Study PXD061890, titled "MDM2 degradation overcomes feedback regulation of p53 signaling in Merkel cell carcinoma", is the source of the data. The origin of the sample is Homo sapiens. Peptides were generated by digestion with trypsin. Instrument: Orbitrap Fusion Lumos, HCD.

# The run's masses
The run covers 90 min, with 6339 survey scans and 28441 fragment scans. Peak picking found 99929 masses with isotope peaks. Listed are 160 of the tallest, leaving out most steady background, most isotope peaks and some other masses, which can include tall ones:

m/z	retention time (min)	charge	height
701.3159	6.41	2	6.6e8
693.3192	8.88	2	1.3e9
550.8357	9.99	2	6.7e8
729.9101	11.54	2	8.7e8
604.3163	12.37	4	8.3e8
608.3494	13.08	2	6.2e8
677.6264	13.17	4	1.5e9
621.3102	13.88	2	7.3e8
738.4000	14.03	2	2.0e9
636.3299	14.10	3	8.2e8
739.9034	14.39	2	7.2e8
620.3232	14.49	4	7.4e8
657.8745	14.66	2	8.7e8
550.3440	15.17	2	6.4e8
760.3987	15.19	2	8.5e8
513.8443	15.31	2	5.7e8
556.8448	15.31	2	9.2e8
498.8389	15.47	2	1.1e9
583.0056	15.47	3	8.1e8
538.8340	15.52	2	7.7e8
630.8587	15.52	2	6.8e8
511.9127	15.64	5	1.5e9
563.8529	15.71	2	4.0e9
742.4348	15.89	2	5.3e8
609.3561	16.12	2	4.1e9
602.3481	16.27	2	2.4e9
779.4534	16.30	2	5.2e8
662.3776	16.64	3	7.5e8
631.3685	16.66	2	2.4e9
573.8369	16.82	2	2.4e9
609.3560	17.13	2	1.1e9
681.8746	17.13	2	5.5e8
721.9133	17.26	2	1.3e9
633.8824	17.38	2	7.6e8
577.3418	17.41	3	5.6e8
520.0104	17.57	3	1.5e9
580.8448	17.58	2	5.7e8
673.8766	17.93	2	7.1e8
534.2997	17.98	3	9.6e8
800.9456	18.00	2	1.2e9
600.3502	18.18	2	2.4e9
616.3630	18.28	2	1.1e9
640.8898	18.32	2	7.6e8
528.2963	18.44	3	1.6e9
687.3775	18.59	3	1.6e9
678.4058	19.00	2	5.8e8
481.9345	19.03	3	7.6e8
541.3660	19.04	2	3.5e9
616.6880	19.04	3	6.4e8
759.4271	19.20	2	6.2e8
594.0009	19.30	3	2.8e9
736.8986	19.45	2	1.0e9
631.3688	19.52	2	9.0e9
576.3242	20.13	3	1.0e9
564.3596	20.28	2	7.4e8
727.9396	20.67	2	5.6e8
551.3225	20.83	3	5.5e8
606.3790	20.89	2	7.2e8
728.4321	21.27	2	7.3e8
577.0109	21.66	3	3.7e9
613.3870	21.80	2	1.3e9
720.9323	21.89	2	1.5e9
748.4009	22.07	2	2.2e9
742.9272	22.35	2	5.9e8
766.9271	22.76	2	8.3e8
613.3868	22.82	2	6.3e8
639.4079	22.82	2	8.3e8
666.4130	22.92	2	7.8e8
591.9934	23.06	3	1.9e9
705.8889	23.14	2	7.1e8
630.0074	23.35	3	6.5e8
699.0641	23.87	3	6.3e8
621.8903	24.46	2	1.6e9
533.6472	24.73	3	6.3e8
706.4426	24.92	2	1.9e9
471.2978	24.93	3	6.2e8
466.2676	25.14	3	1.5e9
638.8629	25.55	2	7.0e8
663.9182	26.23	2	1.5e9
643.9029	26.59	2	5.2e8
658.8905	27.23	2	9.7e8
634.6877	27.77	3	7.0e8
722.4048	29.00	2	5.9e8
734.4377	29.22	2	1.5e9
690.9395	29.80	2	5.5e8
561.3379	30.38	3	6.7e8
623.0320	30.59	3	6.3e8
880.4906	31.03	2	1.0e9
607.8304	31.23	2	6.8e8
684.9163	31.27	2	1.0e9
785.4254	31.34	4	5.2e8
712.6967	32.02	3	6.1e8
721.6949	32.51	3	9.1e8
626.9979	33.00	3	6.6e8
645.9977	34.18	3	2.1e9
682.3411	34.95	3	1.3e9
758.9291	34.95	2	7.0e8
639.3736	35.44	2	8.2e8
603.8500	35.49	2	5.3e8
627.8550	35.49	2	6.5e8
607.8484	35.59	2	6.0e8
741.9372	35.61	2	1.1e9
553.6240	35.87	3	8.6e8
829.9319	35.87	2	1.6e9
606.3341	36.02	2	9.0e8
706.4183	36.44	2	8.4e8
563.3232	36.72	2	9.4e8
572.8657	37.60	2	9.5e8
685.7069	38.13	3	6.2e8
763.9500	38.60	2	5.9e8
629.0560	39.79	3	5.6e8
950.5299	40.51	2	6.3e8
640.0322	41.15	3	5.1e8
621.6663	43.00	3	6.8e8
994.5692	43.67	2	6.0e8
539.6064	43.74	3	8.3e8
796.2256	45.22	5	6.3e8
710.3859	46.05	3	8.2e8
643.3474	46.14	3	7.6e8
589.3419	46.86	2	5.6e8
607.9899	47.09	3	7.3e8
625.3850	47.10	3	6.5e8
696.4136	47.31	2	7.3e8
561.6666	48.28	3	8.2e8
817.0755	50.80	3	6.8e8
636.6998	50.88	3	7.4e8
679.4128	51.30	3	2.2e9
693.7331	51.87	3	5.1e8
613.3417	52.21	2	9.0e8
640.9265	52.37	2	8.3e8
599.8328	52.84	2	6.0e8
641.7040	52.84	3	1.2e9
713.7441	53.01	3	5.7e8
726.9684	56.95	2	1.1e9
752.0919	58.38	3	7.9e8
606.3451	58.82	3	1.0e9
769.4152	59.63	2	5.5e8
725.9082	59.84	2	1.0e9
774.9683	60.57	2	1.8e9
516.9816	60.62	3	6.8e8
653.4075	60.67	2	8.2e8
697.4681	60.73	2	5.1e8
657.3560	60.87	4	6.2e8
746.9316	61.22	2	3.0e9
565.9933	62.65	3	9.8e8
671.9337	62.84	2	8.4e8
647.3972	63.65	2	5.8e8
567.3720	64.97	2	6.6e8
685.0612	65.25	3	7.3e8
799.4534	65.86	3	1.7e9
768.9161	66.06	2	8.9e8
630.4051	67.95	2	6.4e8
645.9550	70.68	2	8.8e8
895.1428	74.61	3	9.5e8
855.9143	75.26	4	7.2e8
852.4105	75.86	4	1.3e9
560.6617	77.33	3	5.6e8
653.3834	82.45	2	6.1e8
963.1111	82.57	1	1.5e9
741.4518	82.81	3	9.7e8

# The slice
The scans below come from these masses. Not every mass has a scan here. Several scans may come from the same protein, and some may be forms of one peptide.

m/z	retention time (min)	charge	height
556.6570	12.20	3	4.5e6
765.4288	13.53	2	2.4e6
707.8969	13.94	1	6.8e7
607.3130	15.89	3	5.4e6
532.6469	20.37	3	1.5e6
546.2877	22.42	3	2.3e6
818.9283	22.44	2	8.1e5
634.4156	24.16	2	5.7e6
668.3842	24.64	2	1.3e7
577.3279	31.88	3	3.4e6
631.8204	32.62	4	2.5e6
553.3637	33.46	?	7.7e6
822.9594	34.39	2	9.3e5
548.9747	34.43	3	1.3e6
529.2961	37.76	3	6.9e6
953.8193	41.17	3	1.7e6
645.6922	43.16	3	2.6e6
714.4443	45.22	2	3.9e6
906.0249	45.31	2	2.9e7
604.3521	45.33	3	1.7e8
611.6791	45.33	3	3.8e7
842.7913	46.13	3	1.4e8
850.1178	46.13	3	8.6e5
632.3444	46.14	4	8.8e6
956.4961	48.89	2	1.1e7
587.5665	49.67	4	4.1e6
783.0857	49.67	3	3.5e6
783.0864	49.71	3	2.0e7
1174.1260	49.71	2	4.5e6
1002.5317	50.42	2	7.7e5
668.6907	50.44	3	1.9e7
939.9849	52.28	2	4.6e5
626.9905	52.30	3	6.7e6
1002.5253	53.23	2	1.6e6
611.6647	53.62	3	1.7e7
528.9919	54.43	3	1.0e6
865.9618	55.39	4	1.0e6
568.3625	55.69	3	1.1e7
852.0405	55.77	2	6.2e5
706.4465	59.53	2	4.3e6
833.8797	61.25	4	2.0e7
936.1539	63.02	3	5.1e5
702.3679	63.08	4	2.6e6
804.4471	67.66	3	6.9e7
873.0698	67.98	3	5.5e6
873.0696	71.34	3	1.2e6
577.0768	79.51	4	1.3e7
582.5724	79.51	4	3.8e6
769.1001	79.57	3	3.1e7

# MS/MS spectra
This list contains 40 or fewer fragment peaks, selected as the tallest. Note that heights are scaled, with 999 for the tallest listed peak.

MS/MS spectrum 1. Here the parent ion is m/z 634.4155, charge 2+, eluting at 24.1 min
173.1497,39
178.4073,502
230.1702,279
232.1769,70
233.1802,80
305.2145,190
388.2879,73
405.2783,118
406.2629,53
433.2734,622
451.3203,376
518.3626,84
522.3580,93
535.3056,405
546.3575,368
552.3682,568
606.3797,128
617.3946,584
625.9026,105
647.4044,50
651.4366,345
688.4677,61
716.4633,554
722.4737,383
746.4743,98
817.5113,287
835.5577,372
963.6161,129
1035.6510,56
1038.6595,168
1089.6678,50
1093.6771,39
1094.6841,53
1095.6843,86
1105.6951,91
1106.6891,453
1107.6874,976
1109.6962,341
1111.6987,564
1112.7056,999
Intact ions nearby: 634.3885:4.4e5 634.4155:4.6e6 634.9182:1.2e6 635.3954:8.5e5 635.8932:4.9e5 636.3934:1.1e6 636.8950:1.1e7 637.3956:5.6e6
Putative peptide: [TMTpro]-AGLALSK[TMTpro] [0.80]
Peak annotations:
cleaved tag: 305.21
a2: 405.28
b2: 433.27
y1: 451.32
a3: 518.36
b3: 546.36
b4: 617.39
precursor-NH3^2: 625.90
y3: 651.44
y4: 722.47
b6: 817.51
y5: 835.56

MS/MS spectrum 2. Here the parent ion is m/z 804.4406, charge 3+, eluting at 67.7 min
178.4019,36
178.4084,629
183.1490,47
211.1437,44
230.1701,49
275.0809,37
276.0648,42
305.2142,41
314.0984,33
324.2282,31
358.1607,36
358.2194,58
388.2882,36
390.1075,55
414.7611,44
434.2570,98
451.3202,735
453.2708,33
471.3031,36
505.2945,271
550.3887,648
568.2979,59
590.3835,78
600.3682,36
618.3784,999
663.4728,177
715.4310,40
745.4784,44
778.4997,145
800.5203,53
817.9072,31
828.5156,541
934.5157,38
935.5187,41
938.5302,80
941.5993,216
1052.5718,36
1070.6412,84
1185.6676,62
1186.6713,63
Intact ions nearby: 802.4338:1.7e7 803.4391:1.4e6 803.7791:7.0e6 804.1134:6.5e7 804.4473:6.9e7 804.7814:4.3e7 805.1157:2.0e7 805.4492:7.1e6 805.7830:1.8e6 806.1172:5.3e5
Putative peptide: [TMTpro]-EALPLIEDSSNC[Carbamidomethyl]DIVK[TMTpro] [0.99]
Peak annotations:
internal LP-CO: 183.15
internal LP: 211.14
internal NC[Carbamidomethyl]: 275.08
internal C[Carbamidomethyl]D: 276.06
cleaved tag: 305.21
internal LPL: 324.23
internal IED: 358.16
internal NC[Carbamidomethyl]D: 390.11
b1: 434.26
y1: 451.32
internal PLIE: 453.27
b2: 505.29
y2: 550.39
internal PLIED: 568.30
a3: 590.38
b3-H2O: 600.37
b3: 618.38
y3: 663.47
b4: 715.43
y4: 778.50
a5: 800.52
b5: 828.52
y5: 938.53
b6: 941.60
y6: 1052.57
b7: 1070.64
b8: 1185.67
b8 13C: 1186.67

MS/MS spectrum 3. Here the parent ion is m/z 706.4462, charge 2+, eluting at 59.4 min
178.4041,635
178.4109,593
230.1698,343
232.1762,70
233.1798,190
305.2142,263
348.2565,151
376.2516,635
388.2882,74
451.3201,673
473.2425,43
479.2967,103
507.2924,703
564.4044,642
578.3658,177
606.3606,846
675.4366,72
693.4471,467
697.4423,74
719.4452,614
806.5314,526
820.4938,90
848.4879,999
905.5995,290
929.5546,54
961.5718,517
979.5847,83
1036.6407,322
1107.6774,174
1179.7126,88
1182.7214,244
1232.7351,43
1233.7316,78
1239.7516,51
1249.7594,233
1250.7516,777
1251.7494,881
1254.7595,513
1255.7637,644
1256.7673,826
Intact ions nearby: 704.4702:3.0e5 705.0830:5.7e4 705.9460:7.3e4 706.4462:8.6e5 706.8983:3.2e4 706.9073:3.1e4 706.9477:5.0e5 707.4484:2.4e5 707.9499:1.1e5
Putative peptide: [TMTpro]-AMVLELK[TMTpro] [0.99]
Peak annotations:
cleaved tag: 305.21
a1: 348.26
b1: 376.25
y1: 451.32
internal MVLE: 473.24
a2: 479.30
b2: 507.29
y2: 564.40
a3: 578.37
b3: 606.36
y3-H2O: 675.44
y3: 693.45
precursor-H2O^2: 697.44
b4: 719.45
y4: 806.53
a5: 820.49
b5: 848.49
y5: 905.60
b6: 961.57
y6: 1036.64

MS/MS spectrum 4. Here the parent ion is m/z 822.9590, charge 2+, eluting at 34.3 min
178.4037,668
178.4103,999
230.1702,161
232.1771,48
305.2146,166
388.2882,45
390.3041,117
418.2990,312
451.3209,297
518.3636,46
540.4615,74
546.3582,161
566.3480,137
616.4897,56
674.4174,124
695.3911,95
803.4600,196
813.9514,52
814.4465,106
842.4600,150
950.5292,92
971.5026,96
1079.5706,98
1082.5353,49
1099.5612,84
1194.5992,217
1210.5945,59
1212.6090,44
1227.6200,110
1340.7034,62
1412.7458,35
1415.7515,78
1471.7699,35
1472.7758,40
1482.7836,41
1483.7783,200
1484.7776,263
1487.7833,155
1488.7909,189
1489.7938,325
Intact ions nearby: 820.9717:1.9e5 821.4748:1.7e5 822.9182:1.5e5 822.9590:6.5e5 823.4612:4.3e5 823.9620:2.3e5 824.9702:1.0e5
Putative peptide: [TMTpro]-LQQEFEDK[TMTpro] [0.99]
Peak annotations:
cleaved tag: 305.21
a1: 390.30
b1: 418.30
y1: 451.32
a2: 518.36
b2: 546.36
y2: 566.35
b3: 674.42
y3: 695.39
b4: 803.46
precursor-H2O^2: 813.95
precursor-NH3^2: 814.45
y4: 842.46
b5: 950.53
y5: 971.50
b6: 1079.57
y6-NH3: 1082.54
y6: 1099.56
b7: 1194.60
y7-NH3: 1210.59
y7: 1227.62

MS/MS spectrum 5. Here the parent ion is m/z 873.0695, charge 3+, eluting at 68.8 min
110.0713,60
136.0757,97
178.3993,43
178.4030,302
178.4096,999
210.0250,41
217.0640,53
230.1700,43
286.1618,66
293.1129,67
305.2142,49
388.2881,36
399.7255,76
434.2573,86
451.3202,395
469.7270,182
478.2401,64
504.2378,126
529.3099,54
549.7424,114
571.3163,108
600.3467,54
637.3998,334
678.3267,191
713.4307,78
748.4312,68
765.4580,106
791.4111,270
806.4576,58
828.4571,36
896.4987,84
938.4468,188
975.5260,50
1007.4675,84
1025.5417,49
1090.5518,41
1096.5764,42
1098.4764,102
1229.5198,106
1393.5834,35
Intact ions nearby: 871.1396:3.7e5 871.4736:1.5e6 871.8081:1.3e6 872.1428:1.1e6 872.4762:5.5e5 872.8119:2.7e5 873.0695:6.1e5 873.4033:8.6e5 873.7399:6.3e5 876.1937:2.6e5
Putative peptide: [TMTpro]-EEDIM[Oxidation]C[Carbamidomethyl]MYEAEMQWK[TMTpro] [0.99]
Peak annotations:
imm. Y: 136.08
internal YE: 293.11
cleaved tag: 305.21
b1: 434.26
y1: 451.32
y2: 637.40
b3: 678.33
y3-NH3: 748.43
y3: 765.46
b4: 791.41
y4: 896.50
b5: 938.45
y5: 1025.54
y6: 1096.58
b6: 1098.48
b7: 1229.52

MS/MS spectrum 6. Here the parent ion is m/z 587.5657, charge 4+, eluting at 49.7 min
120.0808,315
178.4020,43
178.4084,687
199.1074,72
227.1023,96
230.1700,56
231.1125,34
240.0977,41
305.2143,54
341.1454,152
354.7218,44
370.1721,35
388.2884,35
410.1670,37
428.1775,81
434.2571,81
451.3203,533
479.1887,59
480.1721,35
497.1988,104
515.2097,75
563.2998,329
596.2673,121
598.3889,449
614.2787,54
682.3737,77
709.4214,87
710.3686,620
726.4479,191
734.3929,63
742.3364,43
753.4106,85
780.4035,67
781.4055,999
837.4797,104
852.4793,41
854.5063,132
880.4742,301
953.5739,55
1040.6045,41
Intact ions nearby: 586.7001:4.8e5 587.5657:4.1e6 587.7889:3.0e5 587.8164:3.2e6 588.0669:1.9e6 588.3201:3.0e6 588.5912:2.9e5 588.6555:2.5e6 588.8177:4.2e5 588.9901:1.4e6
Putative peptide: [TMTpro]-EEFAVPENSSVQQFK[TMTpro] [0.99]
Peak annotations:
imm. F: 120.08
internal PE-CO: 199.11
internal PE: 227.10
cleaved tag: 305.21
internal PEN: 341.15
internal PENS: 428.18
b1: 434.26
y1: 451.32
internal PENSS: 515.21
b2: 563.30
y2: 598.39
internal PENSSV: 614.28
a3: 682.37
y3-NH3: 709.42
b3: 710.37
y3: 726.45
y10^2: 734.39
a4: 753.41
b4: 781.41
y4-NH3: 837.48
a5: 852.48
y4: 854.51
b5: 880.47
y5: 953.57
y6: 1040.60

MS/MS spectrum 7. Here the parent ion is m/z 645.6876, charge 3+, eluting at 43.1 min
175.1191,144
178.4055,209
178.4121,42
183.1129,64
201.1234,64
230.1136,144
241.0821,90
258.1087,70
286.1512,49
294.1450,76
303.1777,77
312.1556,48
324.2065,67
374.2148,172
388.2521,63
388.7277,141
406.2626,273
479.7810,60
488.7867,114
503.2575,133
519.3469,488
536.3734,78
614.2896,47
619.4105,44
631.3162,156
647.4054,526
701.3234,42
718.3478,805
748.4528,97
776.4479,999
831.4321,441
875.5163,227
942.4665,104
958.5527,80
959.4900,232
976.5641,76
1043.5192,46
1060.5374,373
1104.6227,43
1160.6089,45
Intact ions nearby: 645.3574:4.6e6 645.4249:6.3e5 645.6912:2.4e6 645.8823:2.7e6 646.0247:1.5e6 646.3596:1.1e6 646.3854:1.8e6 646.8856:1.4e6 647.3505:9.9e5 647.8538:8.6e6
Putative peptide: [TMTpro]-TLQEVTQLSQEAQR [0.99]
Peak annotations:
y1: 175.12
internal VT-H2O: 183.11
internal VT: 201.12
internal TQ: 230.11
internal QE: 258.11
y2-NH3: 286.15
y2: 303.18
y3: 374.21
b1: 406.26
y4: 503.26
b2: 519.35
y5-NH3: 614.29
a3: 619.41
y5: 631.32
b3: 647.41
y6-NH3: 701.32
y6: 718.35
a4: 748.45
b4: 776.45
y7: 831.43
b5: 875.52
y8-NH3: 942.47
b6-H2O: 958.55
y8: 959.49
b6: 976.56
y9-NH3: 1043.52
y9: 1060.54
b7: 1104.62

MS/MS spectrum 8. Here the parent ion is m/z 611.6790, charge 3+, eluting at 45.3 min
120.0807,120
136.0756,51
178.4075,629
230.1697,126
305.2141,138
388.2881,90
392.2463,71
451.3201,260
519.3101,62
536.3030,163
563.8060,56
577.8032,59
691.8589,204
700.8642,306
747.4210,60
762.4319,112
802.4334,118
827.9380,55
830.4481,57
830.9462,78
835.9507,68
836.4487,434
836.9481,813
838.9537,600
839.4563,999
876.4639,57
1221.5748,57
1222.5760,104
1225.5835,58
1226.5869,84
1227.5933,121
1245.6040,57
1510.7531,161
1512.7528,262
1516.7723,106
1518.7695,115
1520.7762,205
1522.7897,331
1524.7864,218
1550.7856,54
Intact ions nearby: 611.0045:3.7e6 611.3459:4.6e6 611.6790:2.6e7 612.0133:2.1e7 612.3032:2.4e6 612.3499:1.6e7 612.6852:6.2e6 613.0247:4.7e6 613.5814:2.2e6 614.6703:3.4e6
Putative peptide: [TMTpro]-SIQEIQELDK[TMTpro], carrying a sodium ion in place of a proton (+21.982 Da) at an undetermined site [0.40]
Peak annotations:
cleaved tag: 305.21
b1: 392.25
y1: 451.32
y6^2: 536.30
b4: 762.43
y4: 830.45

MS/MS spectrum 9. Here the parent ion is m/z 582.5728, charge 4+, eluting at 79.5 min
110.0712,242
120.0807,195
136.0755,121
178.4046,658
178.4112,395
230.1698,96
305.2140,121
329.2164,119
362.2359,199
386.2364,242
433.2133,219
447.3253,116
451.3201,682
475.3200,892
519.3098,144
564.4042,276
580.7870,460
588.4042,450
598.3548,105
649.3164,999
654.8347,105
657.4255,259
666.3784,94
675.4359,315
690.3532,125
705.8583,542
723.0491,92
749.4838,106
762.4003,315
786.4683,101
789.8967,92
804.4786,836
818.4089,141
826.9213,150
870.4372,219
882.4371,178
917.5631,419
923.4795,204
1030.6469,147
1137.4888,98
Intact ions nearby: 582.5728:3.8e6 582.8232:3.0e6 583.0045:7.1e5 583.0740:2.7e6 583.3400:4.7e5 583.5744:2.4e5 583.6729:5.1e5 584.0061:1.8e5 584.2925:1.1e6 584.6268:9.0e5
Putative peptide: [TMTpro]-GLLSELLHNC[Carbamidomethyl]DGQLK[TMTpro] with a sodium ion in place of a proton (+21.982 Da); the site is not settled [0.90]
Peak annotations:
imm. H: 110.07
cleaved tag: 305.21
b1: 362.24
y8^3: 433.21
a2: 447.33
y1: 451.32
b2: 475.32
y2: 564.40
y7^2: 580.79
b3: 588.40
y8^2: 649.32
b4-H2O: 657.43
b4: 675.44
y9^2: 705.86
y4: 749.48
y10^2: 762.40
b5-H2O: 786.47
b11^2: 789.90
b5: 804.48
b12^2: 818.41
y11^2: 826.92
y12^2: 870.44
b13^2: 882.44
b6: 917.56
b7: 1030.65

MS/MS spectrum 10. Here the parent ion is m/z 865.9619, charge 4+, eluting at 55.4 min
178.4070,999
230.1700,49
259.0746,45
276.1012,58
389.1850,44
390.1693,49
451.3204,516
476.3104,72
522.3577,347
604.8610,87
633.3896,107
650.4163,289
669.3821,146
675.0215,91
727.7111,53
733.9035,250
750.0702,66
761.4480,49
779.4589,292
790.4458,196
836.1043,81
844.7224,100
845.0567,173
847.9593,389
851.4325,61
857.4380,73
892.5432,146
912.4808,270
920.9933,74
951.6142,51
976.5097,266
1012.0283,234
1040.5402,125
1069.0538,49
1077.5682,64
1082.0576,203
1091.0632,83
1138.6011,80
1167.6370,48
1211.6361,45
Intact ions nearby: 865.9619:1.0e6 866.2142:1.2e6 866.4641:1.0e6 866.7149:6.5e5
Putative peptide: [TMTpro]-VK[TMTpro]DQEEELDEQAGTIQM[Oxidation]LEQAK[TMTpro] [0.99]
Peak annotations:
internal QM[Oxidation]: 276.10
internal IQM[Oxidation]: 389.19
internal M[Oxidation]LE: 390.17
y1: 451.32
b3^2: 476.31
y2: 522.36
b5^2: 604.86
y3-NH3: 633.39
y3: 650.42
b6^2: 669.38
b7^2: 733.90
y4-H2O: 761.45
y4: 779.46
b8^2: 790.45
b9^2: 847.96
y5: 892.54
b10^2: 912.48
b3: 951.61
b11^2: 976.51
b12^2: 1012.03
b13^2: 1040.54
b14-H2O^2: 1082.06
b14^2: 1091.06
b15-H2O^2: 1138.60
y7: 1167.64
b16^2: 1211.64

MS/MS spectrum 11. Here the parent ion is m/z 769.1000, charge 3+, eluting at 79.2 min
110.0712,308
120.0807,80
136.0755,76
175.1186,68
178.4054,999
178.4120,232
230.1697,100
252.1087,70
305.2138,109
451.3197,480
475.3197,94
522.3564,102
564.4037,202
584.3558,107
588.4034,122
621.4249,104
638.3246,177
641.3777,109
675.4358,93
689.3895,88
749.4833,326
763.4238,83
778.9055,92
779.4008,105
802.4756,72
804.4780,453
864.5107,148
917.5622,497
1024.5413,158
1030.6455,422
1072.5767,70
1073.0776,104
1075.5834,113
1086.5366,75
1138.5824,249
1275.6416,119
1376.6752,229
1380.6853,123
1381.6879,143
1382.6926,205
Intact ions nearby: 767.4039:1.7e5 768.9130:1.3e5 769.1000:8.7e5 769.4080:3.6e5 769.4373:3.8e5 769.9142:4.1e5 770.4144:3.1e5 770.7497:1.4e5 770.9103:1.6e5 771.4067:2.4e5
Relative to scan 9, this peptide measures about 21.98 Da lighter. The peaks in common include scan 9's b3, b4, b5, b6, b7, y1, y2 and y4. Moved by the same mass, divided by the ion's charge: that scan's b11^2 to 778.91, y8^2 to 638.32.
Putative peptide: [TMTpro]-GLLSELLHNC[Carbamidomethyl]DGQLK[TMTpro] [0.99]
Peak annotations:
imm. H: 110.07
internal HN: 252.11
cleaved tag: 305.21
y1: 451.32
b2: 475.32
y2: 564.40
b8^2: 584.36
b3: 588.40
y8^2: 638.32
b9^2: 641.38
b4: 675.44
y4: 749.48
precursor-NH3^3: 763.42
b11^2: 778.91
b11^2 13C: 779.40
b5: 804.48
y5: 864.51
b6: 917.56
y6: 1024.54
b7: 1030.65
y7: 1138.58
y8: 1275.64

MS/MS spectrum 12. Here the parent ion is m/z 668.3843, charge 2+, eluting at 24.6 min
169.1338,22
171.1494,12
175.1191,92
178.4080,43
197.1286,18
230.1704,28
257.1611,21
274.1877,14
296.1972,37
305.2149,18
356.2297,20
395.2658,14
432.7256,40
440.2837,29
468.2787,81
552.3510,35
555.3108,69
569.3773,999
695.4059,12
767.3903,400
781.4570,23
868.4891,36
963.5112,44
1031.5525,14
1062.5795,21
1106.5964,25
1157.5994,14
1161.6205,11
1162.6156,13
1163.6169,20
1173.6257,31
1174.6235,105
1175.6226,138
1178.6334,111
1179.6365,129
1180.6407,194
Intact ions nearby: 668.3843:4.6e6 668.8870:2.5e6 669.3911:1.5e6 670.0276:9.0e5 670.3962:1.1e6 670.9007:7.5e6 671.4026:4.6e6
Putative peptide: [TMTpro]-YSPDPVVVR [0.99]
Peak annotations:
internal PV-CO: 169.13
y1: 175.12
internal PV: 197.13
y2-NH3: 257.16
y2: 274.19
internal PVV: 296.20
cleaved tag: 305.21
y3-NH3: 356.23
internal PVVV: 395.27
a1: 440.28
b1: 468.28
y5-NH3: 552.35
b2: 555.31
y5: 569.38
b4: 767.39
y7: 781.46
y8: 868.49
b6: 963.51
b7: 1062.58

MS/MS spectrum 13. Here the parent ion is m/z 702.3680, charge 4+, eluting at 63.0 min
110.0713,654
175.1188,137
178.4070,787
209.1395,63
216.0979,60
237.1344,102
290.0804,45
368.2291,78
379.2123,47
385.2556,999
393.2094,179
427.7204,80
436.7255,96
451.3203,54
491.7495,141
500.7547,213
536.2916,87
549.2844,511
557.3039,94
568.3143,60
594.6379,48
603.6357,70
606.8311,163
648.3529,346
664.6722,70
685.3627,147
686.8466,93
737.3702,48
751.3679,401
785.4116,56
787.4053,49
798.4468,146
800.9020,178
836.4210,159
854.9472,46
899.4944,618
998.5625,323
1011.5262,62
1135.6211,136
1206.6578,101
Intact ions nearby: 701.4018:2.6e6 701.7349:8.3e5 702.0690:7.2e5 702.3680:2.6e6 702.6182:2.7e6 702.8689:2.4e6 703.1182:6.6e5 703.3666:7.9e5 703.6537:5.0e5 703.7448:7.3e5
Putative peptide: [TMTpro]-EDVHSQVIC[Carbamidomethyl]EVAHVTLQGDPLR [0.99]
Peak annotations:
imm. H: 110.07
y1: 175.12
internal VH-CO: 209.14
internal SQ: 216.10
internal VH: 237.13
internal C[Carbamidomethyl]E: 290.08
y3-NH3: 368.23
y10^3: 379.21
y3: 385.26
b4^2: 393.21
b5-H2O^2: 427.72
b5^2: 436.73
b6-H2O^2: 491.75
b6^2: 500.75
b2: 549.28
y5: 557.30
y10^2: 568.31
b13^3: 603.64
b8^2: 606.83
b3: 648.35
y6: 685.36
b9^2: 686.85
b10^2: 751.37
b4: 785.41
y7: 798.45
b11^2: 800.90
b12^2: 836.42
y8: 899.49
y9: 998.56
y18^2: 1011.53
y10: 1135.62
y11: 1206.66

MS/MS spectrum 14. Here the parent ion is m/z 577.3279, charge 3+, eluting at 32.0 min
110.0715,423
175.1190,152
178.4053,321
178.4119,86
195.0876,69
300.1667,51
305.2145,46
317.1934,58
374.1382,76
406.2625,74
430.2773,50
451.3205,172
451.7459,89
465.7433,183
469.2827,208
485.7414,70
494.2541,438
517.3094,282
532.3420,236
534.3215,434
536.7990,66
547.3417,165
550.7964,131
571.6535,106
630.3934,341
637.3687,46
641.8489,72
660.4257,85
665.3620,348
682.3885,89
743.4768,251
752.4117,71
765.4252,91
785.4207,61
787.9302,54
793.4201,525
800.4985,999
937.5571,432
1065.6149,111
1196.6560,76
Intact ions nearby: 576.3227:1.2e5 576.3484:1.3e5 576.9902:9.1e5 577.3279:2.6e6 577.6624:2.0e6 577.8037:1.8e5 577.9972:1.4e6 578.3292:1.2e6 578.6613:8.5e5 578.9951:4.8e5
Putative peptide: [TMTpro]-TQMQHGLISIAAR [0.99]
Peak annotations:
imm. H: 110.07
y1: 175.12
internal HG: 195.09
y3-NH3: 300.17
cleaved tag: 305.21
y3: 317.19
b1: 406.26
y4: 430.28
b5^2: 465.74
y9^2: 469.28
b6-NH3^2: 485.74
b6^2: 494.25
y5: 517.31
b2: 534.32
b7^2: 550.80
precursor-NH3^3: 571.65
y6: 630.39
a3: 637.37
b9-H2O^2: 641.85
b3: 665.36
y7: 743.48
a4: 765.43
b4: 793.42
y8: 800.50
y9: 937.56
y10: 1065.61
y11: 1196.66

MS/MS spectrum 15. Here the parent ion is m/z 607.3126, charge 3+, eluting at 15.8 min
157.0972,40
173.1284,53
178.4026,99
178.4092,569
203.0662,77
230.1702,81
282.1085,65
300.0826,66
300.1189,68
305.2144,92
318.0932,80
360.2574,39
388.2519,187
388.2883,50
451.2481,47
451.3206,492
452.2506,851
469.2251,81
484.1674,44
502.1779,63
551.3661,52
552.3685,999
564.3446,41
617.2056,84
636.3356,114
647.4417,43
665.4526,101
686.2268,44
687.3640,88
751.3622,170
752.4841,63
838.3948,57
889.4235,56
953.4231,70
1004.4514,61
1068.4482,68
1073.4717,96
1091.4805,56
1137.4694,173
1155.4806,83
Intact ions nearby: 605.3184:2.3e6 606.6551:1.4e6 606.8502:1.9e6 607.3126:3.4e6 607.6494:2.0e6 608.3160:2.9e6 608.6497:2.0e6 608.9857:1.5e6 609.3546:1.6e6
Putative peptide: [TMTpro]-M[Oxidation]PSDSDDSLTK[TMTpro] [0.99]
Peak annotations:
internal SD: 203.07
internal PSD-H2O: 282.11
internal DSD-H2O: 300.08
internal PSD: 300.12
cleaved tag: 305.21
internal DSD: 318.09
y1: 451.32
b1: 452.25
internal PSDSD: 502.18
y2: 552.37
internal PSDSDD: 617.21
b3: 636.34
y3-H2O: 647.44
y3: 665.45
b4-CH4SO: 687.36
b4: 751.36
y4: 752.48
b5: 838.39
b6-CH4SO: 889.42
b6: 953.42
b7-CH4SO: 1004.45
b7: 1068.45
b8-CH4SO: 1091.48
b8-H2O: 1137.47
b8: 1155.48

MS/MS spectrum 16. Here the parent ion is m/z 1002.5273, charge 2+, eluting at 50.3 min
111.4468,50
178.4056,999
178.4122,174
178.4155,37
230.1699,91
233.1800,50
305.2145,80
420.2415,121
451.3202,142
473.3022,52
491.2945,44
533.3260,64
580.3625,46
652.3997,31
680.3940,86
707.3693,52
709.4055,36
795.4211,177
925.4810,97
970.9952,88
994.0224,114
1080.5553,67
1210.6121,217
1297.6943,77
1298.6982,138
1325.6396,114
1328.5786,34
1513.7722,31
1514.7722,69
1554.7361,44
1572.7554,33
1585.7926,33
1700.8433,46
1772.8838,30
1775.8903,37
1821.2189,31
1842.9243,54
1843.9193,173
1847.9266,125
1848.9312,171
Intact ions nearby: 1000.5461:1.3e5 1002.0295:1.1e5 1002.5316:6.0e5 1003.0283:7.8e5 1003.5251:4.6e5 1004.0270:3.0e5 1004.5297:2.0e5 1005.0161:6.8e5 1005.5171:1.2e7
Putative peptide: [TMTpro]-DLFNGLDSEEEK[TMTpro] [0.99]
Peak annotations:
cleaved tag: 305.21
b1: 420.24
y1: 451.32
b2: 533.33
y2: 580.36
a3: 652.40
b3: 680.39
y3: 709.41
y5: 925.48
y8: 1210.61

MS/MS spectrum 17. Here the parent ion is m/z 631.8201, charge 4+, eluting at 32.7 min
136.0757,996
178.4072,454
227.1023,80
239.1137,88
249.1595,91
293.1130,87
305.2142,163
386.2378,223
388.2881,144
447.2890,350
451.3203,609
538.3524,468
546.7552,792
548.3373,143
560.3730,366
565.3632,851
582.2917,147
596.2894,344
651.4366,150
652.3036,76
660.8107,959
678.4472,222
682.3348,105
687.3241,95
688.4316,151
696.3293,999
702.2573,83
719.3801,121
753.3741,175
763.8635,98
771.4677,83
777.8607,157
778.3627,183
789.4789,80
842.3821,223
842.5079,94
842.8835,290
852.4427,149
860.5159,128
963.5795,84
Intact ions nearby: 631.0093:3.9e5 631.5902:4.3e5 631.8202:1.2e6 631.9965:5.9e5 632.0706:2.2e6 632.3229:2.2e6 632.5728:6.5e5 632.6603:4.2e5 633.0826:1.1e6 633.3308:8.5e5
Putative peptide: [TMTpro]-NYHSGNDVEAYEYLNK[TMTpro] [0.99]
Peak annotations:
imm. Y: 136.08
internal YE: 293.11
cleaved tag: 305.21
y1: 451.32
b7^2: 546.76
y2-NH3: 548.34
y2: 565.36
b8^2: 596.29
b9-NH3^2: 652.30
b9^2: 660.81
y3: 678.45
b10-H2O^2: 687.32
b10^2: 696.33
b3: 719.38
b11^2: 777.86
b11^2 13C: 778.36
b12^2: 842.38
b12^2 13C: 842.88
Another precursor seems to contribute: [TMTpro]-AALQTAPESADDSPSQLSK[TMTpro]/4 at m/z 631.84, with b2 447.29, y2 538.35, b3 560.37, y3 651.44, b4 688.43, b5 789.48, b6 860.52, y6 963.58

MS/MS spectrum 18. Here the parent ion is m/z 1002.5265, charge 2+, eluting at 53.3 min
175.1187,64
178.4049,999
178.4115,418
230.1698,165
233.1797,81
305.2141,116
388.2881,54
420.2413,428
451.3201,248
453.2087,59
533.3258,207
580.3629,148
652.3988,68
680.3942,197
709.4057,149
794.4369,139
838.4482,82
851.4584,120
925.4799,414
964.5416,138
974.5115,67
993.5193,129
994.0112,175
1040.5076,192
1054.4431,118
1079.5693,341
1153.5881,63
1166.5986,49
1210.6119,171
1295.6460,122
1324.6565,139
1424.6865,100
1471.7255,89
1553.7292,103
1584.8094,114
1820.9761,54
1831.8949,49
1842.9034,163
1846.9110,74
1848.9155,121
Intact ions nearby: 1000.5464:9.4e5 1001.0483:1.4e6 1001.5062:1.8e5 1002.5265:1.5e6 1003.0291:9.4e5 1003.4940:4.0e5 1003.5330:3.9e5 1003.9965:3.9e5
The same precursor as scan 16, but 3 min later. The peaks in common include that scan's b1, b2, b3, y1, y2, y3, y5 and y8.
Putative peptide: [TMTpro]-DLFNGLDSEEEK[TMTpro] [0.99]
Peak annotations:
cleaved tag: 305.21
b1: 420.24
y1: 451.32
b2: 533.33
y2: 580.36
a3: 652.40
b3: 680.39
y3: 709.41
b4: 794.44
y4: 838.45
b5: 851.46
y5: 925.48
b6: 964.54
precursor-H2O^2: 993.52
precursor-NH3^2: 994.01
y6: 1040.51
b7: 1079.57
y7: 1153.59
b8: 1166.60
y8: 1210.61
b9: 1295.65
y9: 1324.66
b10: 1424.69
y10: 1471.73
b11: 1553.73
y11: 1584.81

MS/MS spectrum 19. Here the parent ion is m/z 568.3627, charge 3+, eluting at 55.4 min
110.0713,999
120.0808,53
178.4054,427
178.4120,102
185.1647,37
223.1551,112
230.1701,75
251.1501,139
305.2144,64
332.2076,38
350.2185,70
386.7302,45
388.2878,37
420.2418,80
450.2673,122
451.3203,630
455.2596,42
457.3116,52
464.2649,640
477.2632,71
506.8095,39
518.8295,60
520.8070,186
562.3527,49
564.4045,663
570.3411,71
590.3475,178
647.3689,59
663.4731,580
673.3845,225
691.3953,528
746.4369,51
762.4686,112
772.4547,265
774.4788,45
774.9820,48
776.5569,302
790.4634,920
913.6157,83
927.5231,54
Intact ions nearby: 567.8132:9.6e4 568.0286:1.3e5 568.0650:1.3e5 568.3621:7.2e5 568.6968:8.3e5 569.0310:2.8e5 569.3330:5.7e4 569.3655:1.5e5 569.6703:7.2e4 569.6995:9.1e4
Putative peptide: [TMTpro]-DGLTVHLVIK[TMTpro] [0.99]
Peak annotations:
imm. H: 110.07
internal HL-CO: 223.16
internal HL: 251.15
cleaved tag: 305.21
internal VHL: 350.22
b1: 420.24
y1: 451.32
b6-H2O^2: 455.26
y5^2: 457.31
b6^2: 464.26
b2: 477.26
b7^2: 520.81
y2: 564.40
b8^2: 570.34
b3: 590.35
y3: 663.47
b4-H2O: 673.38
b4: 691.40
a5: 762.47
b5-H2O: 772.45
y4: 776.56
b5: 790.46
y5: 913.62
b6: 927.52

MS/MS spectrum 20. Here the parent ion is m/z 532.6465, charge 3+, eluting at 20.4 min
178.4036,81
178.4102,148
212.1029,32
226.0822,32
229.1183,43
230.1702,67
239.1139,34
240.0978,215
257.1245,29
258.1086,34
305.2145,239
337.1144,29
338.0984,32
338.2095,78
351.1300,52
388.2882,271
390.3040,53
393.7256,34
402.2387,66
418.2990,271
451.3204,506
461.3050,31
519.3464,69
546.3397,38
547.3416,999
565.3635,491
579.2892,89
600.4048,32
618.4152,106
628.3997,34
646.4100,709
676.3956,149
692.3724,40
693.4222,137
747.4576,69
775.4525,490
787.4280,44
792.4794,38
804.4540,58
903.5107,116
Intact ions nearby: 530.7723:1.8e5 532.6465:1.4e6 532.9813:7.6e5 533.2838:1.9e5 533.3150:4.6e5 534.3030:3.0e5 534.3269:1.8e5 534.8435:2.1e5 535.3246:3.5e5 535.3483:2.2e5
Putative peptide: [TMTpro]-LEVEQQNK[TMTpro] [0.99]
Peak annotations:
internal EV: 229.12
internal EQ-H2O: 240.10
internal QQ: 257.12
internal EQ: 258.11
cleaved tag: 305.21
a1: 390.30
b1: 418.30
y1: 451.32
a2: 519.35
b2: 547.34
y2: 565.36
a3: 618.42
b3-H2O: 628.40
b3: 646.41
y3-NH3: 676.40
y3: 693.42
a4: 747.46
b4: 775.45
y4-NH3: 804.45
b5: 903.51

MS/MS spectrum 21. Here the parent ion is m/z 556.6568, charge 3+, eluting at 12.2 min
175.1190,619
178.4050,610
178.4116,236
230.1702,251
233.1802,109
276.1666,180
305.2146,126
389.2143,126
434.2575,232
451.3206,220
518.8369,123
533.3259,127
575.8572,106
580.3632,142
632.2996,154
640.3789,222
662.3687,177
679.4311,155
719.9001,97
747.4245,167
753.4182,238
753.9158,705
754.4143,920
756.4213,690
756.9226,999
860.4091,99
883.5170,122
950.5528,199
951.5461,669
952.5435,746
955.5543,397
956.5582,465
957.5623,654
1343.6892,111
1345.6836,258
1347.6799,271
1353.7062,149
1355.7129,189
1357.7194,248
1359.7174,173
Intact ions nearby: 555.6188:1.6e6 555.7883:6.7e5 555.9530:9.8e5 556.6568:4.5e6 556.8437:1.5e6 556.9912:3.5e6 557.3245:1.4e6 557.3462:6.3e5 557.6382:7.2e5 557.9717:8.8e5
Putative peptide: [TMTpro]-AK[TMTpro]VENEVDR [0.90]
Peak annotations:
y1: 175.12
cleaved tag: 305.21
y3: 389.21
b4^2: 518.84
b5^2: 575.86
y5: 632.30
b6^2: 640.38
b8^2: 747.42
y7: 860.41

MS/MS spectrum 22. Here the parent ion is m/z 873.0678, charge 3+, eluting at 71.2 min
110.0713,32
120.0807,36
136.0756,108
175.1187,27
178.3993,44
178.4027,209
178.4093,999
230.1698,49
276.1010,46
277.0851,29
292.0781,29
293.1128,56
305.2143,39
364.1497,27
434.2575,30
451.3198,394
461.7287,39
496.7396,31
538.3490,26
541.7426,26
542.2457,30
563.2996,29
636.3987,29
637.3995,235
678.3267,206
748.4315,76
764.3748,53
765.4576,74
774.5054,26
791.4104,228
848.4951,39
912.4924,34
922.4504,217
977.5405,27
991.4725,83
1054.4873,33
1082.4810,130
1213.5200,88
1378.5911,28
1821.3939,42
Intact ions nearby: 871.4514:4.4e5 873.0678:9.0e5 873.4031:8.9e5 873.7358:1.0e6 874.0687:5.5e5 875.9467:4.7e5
Same precursor as scan 5, but 2 min later. A modification may sit on another residue here, which would move the fragments between the two sites. Shared peaks include that scan's b1, b3, b4, y1, y2 and y3.
Putative peptide: [TMTpro]-EEDIMC[Carbamidomethyl]MYEAEM[Oxidation]QWK[TMTpro] [0.99]
Peak annotations:
imm. Y: 136.08
internal M[Oxidation]Q: 276.10
internal EM[Oxidation]: 277.09
internal MC[Carbamidomethyl]: 292.08
internal YE: 293.11
cleaved tag: 305.21
internal YEA: 364.15
b1: 434.26
y1: 451.32
b2: 563.30
y2: 637.40
b3: 678.33
y3-NH3: 748.43
y3: 765.46
b4: 791.41
y4-CH4SO: 848.50
y4: 912.49
b5: 922.45
y5-CH4SO: 977.54
a6: 1054.49
b6: 1082.48
b7: 1213.52

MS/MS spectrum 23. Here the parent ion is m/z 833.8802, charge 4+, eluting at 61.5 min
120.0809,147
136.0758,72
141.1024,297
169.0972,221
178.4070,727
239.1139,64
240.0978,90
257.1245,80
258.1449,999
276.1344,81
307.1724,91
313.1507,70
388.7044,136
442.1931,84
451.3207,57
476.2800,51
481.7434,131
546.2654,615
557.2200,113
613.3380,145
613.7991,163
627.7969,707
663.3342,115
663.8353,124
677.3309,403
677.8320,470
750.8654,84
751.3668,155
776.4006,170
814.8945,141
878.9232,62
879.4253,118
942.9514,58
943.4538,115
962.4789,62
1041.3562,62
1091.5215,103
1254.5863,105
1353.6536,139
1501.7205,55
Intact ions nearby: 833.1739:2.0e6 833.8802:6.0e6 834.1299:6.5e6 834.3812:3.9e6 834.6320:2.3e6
Putative peptide: no reliable match

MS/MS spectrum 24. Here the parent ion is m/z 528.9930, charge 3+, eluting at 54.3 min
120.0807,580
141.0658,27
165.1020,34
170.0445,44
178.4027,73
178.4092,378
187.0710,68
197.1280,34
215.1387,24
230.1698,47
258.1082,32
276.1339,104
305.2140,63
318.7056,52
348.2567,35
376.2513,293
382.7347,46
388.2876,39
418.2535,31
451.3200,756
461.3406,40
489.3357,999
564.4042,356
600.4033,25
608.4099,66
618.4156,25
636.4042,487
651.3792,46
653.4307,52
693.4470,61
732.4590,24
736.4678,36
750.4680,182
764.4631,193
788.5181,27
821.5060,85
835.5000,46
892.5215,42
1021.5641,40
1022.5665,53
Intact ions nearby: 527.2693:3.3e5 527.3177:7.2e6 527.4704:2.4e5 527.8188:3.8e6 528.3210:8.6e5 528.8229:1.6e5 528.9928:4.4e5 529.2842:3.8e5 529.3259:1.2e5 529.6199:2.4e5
Putative peptide: [TMTpro]-FAQIIQEK[TMTpro] [0.35]; [TMTpro]-FAQIQIEK[TMTpro] [0.15]
The order of two neighbouring residues is in doubt.
Peak annotations (best match):
imm. F: 120.08
cleaved tag: 305.21
y1: 451.32
b3: 651.38
a4: 736.47
b4: 764.46
y4: 821.51

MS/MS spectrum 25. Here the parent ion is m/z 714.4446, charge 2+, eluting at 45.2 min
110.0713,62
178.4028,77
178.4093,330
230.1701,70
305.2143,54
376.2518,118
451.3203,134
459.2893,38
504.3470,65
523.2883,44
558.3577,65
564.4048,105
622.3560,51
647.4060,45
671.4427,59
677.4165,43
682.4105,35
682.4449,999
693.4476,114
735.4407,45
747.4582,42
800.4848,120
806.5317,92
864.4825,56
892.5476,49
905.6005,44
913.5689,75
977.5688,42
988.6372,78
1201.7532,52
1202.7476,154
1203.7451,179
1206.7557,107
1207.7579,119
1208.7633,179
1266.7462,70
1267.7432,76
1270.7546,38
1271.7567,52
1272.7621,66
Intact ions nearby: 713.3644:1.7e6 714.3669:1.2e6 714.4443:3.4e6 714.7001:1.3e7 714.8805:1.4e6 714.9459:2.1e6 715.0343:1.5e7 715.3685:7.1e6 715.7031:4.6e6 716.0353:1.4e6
Compared with scan 3, this peptide measures about 16.00 Da heavier. The peaks in common include that scan's b1, y1, y2, y3, y4 and y5. Moved by the same mass: scan 3's b2 to 523.29, b3 to 622.36, b4 to 735.44, b5 to 864.48, b6 to 977.57.
Putative peptide: [TMTpro]-AM[Oxidation]VLELK[TMTpro] [0.99]
Peak annotations:
cleaved tag: 305.21
b1: 376.25
y1: 451.32
b2-CH4SO: 459.29
b2: 523.29
b3-CH4SO: 558.36
y2: 564.40
b3: 622.36
b4-CH4SO: 671.44
precursor-CH4SO^2: 682.44
y3: 693.45
b4: 735.44
b5-CH4SO: 800.48
y4: 806.53
b5: 864.48
y5: 905.60
b6-CH4SO: 913.57
b6: 977.57
y6-CH4SO: 988.64

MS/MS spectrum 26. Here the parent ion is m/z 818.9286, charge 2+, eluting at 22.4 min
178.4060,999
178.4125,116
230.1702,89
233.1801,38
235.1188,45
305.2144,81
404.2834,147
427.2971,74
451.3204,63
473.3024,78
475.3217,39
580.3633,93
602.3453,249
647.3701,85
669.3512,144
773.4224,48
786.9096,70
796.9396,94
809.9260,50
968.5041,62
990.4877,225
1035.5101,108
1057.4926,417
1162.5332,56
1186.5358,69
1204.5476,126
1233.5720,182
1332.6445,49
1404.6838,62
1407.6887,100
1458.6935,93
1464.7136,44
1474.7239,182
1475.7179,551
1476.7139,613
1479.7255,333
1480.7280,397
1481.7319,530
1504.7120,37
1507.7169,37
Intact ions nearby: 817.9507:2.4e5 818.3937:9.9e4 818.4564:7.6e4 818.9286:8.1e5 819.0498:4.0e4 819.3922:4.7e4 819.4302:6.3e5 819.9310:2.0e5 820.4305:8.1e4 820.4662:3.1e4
Putative peptide: [TMTpro]-VAGDC[Carbamidomethyl]LDEK[TMTpro] and a sodium ion in place of a proton (+21.982 Da), position not fixed by the fragments [0.90]
Peak annotations:
cleaved tag: 305.21
b1: 404.28
y1: 451.32
b2: 475.32
y2: 580.36
b4: 647.37
precursor-H2O^2: 809.93
y5: 990.49
b7: 1057.49
y7: 1162.53
b8: 1186.54
y8: 1233.57

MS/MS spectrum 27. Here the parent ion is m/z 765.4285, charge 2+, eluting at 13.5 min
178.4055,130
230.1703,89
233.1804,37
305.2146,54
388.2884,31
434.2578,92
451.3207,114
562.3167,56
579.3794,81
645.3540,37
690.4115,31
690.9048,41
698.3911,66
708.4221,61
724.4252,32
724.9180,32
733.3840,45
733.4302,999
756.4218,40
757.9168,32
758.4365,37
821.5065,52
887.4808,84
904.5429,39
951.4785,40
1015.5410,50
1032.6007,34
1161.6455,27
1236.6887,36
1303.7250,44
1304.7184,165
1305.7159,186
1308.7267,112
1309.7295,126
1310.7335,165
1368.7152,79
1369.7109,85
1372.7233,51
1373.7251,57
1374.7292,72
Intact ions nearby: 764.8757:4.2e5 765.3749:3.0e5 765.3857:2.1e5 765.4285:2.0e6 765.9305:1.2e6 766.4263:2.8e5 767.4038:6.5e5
Putative peptide: [TMTpro]-EQM[Oxidation]LEQK[TMTpro] [0.99]
Peak annotations:
cleaved tag: 305.21
b1: 434.26
y1: 451.32
b2: 562.32
y2: 579.38
b3-CH4SO: 645.35
y3-H2O: 690.41
y3: 708.42
precursor-CH4SO^2: 733.43
precursor-H2O^2: 756.42
b4-CH4SO: 758.44
y4: 821.51
b5-CH4SO: 887.48
y5-CH4SO: 904.54
b5: 951.48
b6-CH4SO: 1015.54
y6-CH4SO: 1032.60

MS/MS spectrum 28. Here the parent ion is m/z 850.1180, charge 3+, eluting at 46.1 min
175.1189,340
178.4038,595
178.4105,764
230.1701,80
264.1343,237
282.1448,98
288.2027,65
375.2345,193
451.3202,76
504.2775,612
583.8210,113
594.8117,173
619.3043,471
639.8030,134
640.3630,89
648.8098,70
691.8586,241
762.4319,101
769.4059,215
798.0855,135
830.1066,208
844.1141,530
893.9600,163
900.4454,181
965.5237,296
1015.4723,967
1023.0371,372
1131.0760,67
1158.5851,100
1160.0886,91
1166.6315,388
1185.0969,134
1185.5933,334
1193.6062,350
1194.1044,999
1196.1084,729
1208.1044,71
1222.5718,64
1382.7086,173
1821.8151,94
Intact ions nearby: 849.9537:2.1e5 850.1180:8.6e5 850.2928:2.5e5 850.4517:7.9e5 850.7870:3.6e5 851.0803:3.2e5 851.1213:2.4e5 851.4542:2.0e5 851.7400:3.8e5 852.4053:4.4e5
Putative peptide: [TMTpro]-SIQEIQELDK[TMTpro]DDESLR plus a sodium ion in place of a proton (+21.982 Da), site not determined [0.40]
Peak annotations:
y1: 175.12
y2: 288.20
y3: 375.23
y4: 504.28
y7^2: 583.82
y5: 619.30
b4: 762.43
precursor-H2O^3: 844.11
y12^2: 893.96
b11^2: 965.52
b12^2: 1023.04
b14^2: 1131.08
y7: 1166.63
b9: 1382.71

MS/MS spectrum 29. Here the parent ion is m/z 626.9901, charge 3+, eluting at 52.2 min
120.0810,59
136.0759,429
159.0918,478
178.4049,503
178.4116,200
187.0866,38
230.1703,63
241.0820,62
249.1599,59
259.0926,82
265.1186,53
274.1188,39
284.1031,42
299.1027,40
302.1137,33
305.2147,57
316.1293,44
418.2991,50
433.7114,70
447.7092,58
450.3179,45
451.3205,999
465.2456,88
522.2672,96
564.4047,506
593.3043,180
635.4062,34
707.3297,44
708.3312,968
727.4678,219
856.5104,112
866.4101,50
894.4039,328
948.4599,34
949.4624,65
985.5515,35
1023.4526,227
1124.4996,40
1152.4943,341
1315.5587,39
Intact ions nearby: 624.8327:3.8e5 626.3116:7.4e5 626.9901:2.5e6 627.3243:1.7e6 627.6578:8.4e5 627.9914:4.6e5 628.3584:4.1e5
Putative peptide: [TMTpro]-C[Carbamidomethyl]GADWEEYIK[TMTpro] [0.99]
Peak annotations:
imm. Y: 136.08
imm. W: 159.09
internal EE-H2O: 241.08
internal EE: 259.09
internal DW-CO: 274.12
internal DW: 302.11
cleaved tag: 305.21
internal WE: 316.13
y1: 451.32
b1: 465.25
b2: 522.27
y2: 564.40
b3: 593.30
b4: 708.33
y3: 727.47
y4: 856.51
a5: 866.41
b5: 894.40
y5: 985.55
b6: 1023.45
a7: 1124.50
b7: 1152.49
b8: 1315.56

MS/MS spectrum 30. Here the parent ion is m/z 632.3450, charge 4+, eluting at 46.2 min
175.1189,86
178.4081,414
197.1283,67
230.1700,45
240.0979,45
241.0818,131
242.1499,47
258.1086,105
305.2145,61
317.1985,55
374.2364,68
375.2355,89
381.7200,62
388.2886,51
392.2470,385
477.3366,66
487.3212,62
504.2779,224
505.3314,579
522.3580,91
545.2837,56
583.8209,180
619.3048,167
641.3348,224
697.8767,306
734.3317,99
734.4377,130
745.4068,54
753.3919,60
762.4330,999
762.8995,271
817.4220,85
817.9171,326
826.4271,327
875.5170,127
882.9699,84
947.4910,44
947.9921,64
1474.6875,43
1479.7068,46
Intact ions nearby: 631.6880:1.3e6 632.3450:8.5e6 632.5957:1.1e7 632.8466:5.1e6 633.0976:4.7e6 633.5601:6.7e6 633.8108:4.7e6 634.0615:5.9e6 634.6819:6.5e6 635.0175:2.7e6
Putative peptide: [TMTpro]-SIQEIQELDK[TMTpro]DDESLR [0.99]
Peak annotations:
y1: 175.12
internal QE-H2O: 240.10
internal IQ: 242.15
internal QE: 258.11
cleaved tag: 305.21
y3: 375.24
b1: 392.25
a2: 477.34
b2-H2O: 487.32
y4: 504.28
b2: 505.33
y7^2: 583.82
y5: 619.30
y8^2: 641.33
y9^2: 697.88
y6: 734.33
a4: 734.44
b4-NH3: 745.41
y10-H2O^2: 753.39
b4: 762.43
y11-H2O^2: 817.42
y11-NH3^2: 817.92
y11^2: 826.43
b5: 875.52
y12^2: 882.97
y13^2: 947.49
y13^2 13C: 947.99

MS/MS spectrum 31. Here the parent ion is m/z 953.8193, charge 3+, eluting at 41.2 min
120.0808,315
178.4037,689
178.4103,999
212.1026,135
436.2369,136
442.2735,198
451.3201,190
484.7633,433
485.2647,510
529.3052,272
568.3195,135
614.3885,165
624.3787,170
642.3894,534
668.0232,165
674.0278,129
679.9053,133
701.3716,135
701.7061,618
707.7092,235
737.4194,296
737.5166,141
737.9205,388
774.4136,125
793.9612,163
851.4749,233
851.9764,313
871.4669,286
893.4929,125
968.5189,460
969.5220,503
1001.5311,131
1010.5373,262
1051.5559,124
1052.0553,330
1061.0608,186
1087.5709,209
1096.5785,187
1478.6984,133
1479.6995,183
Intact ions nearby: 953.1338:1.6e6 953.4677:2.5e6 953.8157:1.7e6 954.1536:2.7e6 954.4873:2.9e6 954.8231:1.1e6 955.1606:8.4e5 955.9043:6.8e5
Putative peptide: [TMTpro]-K[TMTpro]LNQEHDIDTSETAFQNNF [0.90]
Peak annotations:
imm. F: 120.08
b6^2: 679.91
b7^2: 737.42
b1: 737.52
b7^2 13C: 737.92
b8^2: 793.96
b9^2: 851.47
b9^2 13C: 851.98
b10-NH3^2: 893.49
b12-NH3^2: 1001.53
b13-H2O^2: 1051.56
b13-NH3^2: 1052.06
b14-NH3^2: 1087.57
Another precursor seems to contribute: [TMTpro]-HSIPSEMEFDPNSNPPC[Carbamidomethyl]YK[TMTpro]/3 at m/z 953.13, with y1 451.32, b2 529.31, b3 642.39, y3 774.41, y4 871.47, y5 968.52

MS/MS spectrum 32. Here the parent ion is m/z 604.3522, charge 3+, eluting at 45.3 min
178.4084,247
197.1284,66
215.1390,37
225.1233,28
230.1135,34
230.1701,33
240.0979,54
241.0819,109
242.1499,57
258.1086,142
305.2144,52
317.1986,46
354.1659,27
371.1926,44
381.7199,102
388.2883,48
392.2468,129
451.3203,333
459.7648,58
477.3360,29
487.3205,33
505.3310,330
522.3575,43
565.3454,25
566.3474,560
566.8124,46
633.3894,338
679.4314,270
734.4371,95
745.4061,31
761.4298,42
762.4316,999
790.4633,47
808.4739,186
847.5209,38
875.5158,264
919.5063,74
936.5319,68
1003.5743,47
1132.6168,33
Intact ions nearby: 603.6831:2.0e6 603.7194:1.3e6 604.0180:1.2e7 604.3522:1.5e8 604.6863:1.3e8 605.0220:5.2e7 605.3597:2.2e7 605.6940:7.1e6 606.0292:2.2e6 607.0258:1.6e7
Against scan 30, the neutral mass is about 715.32 Da lighter. The peaks in common include scan 30's b1, b2, b4 and b5.
Putative peptide: [TMTpro]-SIQEIQELDK[TMTpro] [0.99]
Peak annotations:
internal QE-CO: 230.11
internal QE-H2O: 240.10
internal IQ: 242.15
internal QE: 258.11
cleaved tag: 305.21
internal IQE: 371.19
b1: 392.25
y1: 451.32
y5-H2O^2: 459.76
a2: 477.34
b2-H2O: 487.32
b2: 505.33
y2: 566.35
b3: 633.39
y3: 679.43
a4: 734.44
b4-NH3: 745.41
b4: 762.43
y4-H2O: 790.46
y4: 808.47
a5: 847.52
b5: 875.52
y5-NH3: 919.51
y5: 936.53
b6: 1003.57
b7: 1132.62

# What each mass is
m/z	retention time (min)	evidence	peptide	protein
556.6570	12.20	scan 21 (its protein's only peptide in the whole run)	[TMTpro]-AK[TMTpro]VENEVDR	TSPAN3 (rests on one peptide)
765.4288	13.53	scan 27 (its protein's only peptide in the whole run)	[TMTpro]-EQM[Oxidation]LEQK[TMTpro]	SLMAP (rests on one peptide)
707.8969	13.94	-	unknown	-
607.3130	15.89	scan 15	[TMTpro]-M[Oxidation]PSDSDDSLTK[TMTpro]	RALGAPA1 (or a close relative)
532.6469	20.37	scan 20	[TMTpro]-LEVEQQNK[TMTpro]	MYO18A
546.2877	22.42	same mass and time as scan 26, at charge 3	[TMTpro]-VAGDC[Carbamidomethyl]LDEK[TMTpro] and a sodium ion in place of a proton (+21.982 Da), position not fixed by the fragments	LRRC59
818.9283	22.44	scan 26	[TMTpro]-VAGDC[Carbamidomethyl]LDEK[TMTpro], carrying a sodium ion in place of a proton (+21.982 Da) at an undetermined site	LRRC59
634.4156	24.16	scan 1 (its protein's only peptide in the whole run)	[TMTpro]-AGLALSK[TMTpro] (uncertain)	NEIL3, if the peptide is right (rests on one peptide)
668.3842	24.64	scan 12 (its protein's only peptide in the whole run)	[TMTpro]-YSPDPVVVR	CHIC2 (rests on one peptide)
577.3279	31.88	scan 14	[TMTpro]-TQMQHGLISIAAR	RALGAPA1
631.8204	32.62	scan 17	[TMTpro]-NYHSGNDVEAYEYLNK[TMTpro]	NUB1
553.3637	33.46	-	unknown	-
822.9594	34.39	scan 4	[TMTpro]-LQQEFEDK[TMTpro]	MYO18A
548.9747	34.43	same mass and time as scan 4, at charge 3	[TMTpro]-LQQEFEDK[TMTpro]	MYO18A
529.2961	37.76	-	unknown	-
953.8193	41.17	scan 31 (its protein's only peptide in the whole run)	[TMTpro]-K[TMTpro]LNQEHDIDTSETAFQNNF	IFT52 (rests on one peptide)
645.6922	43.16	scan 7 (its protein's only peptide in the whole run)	[TMTpro]-TLQEVTQLSQEAQR	HADHA (rests on one peptide)
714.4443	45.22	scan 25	[TMTpro]-AM[Oxidation]VLELK[TMTpro]	NUB1
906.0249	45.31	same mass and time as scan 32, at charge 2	[TMTpro]-SIQEIQELDK[TMTpro]	ARHGDIA
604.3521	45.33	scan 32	[TMTpro]-SIQEIQELDK[TMTpro]	ARHGDIA
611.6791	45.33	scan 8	[TMTpro]-SIQEIQELDK[TMTpro] and a sodium ion in place of a proton (+21.982 Da), position not fixed by the fragments (only a guess)	ARHGDIA, if the peptide is right
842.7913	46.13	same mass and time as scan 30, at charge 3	[TMTpro]-SIQEIQELDK[TMTpro]DDESLR	ARHGDIA
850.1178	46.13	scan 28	[TMTpro]-SIQEIQELDK[TMTpro]DDESLR + a sodium ion in place of a proton (+21.982 Da) (site open) (only a guess)	ARHGDIA, if the peptide is right
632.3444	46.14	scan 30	[TMTpro]-SIQEIQELDK[TMTpro]DDESLR	ARHGDIA
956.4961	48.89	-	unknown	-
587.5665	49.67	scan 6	[TMTpro]-EEFAVPENSSVQQFK[TMTpro]	UBQLN1 (or a close relative)
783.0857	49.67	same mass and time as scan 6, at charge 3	[TMTpro]-EEFAVPENSSVQQFK[TMTpro]	UBQLN1 (or a close relative)
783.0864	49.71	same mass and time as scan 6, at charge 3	[TMTpro]-EEFAVPENSSVQQFK[TMTpro]	UBQLN1 (or a close relative)
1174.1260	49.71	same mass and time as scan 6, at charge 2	[TMTpro]-EEFAVPENSSVQQFK[TMTpro]	UBQLN1 (or a close relative)
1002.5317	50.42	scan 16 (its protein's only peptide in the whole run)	[TMTpro]-DLFNGLDSEEEK[TMTpro]	LYSMD1 (rests on one peptide)
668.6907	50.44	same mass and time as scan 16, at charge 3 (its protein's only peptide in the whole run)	[TMTpro]-DLFNGLDSEEEK[TMTpro]	LYSMD1 (rests on one peptide)
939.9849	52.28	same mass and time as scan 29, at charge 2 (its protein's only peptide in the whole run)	[TMTpro]-C[Carbamidomethyl]GADWEEYIK[TMTpro]	ARMT1 (rests on one peptide)
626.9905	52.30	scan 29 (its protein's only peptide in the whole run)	[TMTpro]-C[Carbamidomethyl]GADWEEYIK[TMTpro]	ARMT1 (rests on one peptide)
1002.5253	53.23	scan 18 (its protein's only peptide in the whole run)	[TMTpro]-DLFNGLDSEEEK[TMTpro]	LYSMD1 (rests on one peptide)
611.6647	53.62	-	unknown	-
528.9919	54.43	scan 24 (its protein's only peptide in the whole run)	[TMTpro]-FAQIIQEK[TMTpro] (only a guess)	AKAP9, if the peptide is right (rests on one peptide)
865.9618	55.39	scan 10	[TMTpro]-VK[TMTpro]DQEEELDEQAGTIQM[Oxidation]LEQAK[TMTpro]	MYO18A
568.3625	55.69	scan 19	[TMTpro]-DGLTVHLVIK[TMTpro]	UBQLN1 (or a close relative)
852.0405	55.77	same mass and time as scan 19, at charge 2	[TMTpro]-DGLTVHLVIK[TMTpro]	UBQLN1 (or a close relative)
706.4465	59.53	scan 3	[TMTpro]-AMVLELK[TMTpro]	NUB1
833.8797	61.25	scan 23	unknown	-
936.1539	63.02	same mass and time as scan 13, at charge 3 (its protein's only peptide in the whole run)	[TMTpro]-EDVHSQVIC[Carbamidomethyl]EVAHVTLQGDPLR	SIRPA (or a close relative) (rests on one peptide)
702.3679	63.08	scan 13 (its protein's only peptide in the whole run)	[TMTpro]-EDVHSQVIC[Carbamidomethyl]EVAHVTLQGDPLR	SIRPA (or a close relative) (rests on one peptide)
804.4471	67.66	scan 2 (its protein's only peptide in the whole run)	[TMTpro]-EALPLIEDSSNC[Carbamidomethyl]DIVK[TMTpro]	ZDHHC13 (rests on one peptide)
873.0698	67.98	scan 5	[TMTpro]-EEDIM[Oxidation]C[Carbamidomethyl]MYEAEMQWK[TMTpro]	NDUFB10
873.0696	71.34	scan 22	[TMTpro]-EEDIMC[Carbamidomethyl]MYEAEM[Oxidation]QWK[TMTpro]	NDUFB10
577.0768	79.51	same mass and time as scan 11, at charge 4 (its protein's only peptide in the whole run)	[TMTpro]-GLLSELLHNC[Carbamidomethyl]DGQLK[TMTpro]	RFC3 (rests on one peptide)
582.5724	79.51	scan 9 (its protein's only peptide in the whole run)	[TMTpro]-GLLSELLHNC[Carbamidomethyl]DGQLK[TMTpro] with a sodium ion in place of a proton (+21.982 Da) (unlocalised)	RFC3 (rests on one peptide)
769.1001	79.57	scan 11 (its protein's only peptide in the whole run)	[TMTpro]-GLLSELLHNC[Carbamidomethyl]DGQLK[TMTpro]	RFC3 (rests on one peptide)

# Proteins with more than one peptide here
- Scans 3, 17 and 25: 2 peptides of NEDD8 ultimate buster 1 (NUB1, Q9Y5A7). These scans cover residues 153-159 and 350-365 of its 615 residues.
- Scans 4, 10 and 20: 3 peptides of Unconventional myosin-XVIIIa (MYO18A, Q92614). These scans cover residues 1389-1404 and 1551-1572 of its 2054 residues.
- Scans 6 and 19: 2 peptides of Ubiquilin-1 (UBQLN1, Q9UMX0). These scans cover residues 48-62 and 98-107 of its 589 residues. Each could also come from a close relative.
- Scans 14 and 15: 2 peptides of Ral GTPase-activating protein subunit alpha-1 (RALGAPA1, Q6GYQ0). These scans cover residues 1495-1507 and 1886-1896 of its 2036 residues. 1 of the peptides could also come from a close relative.
- Scans 30 and 32: 2 peptides of Rho GDP-dissociation inhibitor 1 (ARHGDIA, P52565). These scans cover residues 34-49 of its 204 residues. Scans 8 and 28 may belong here too.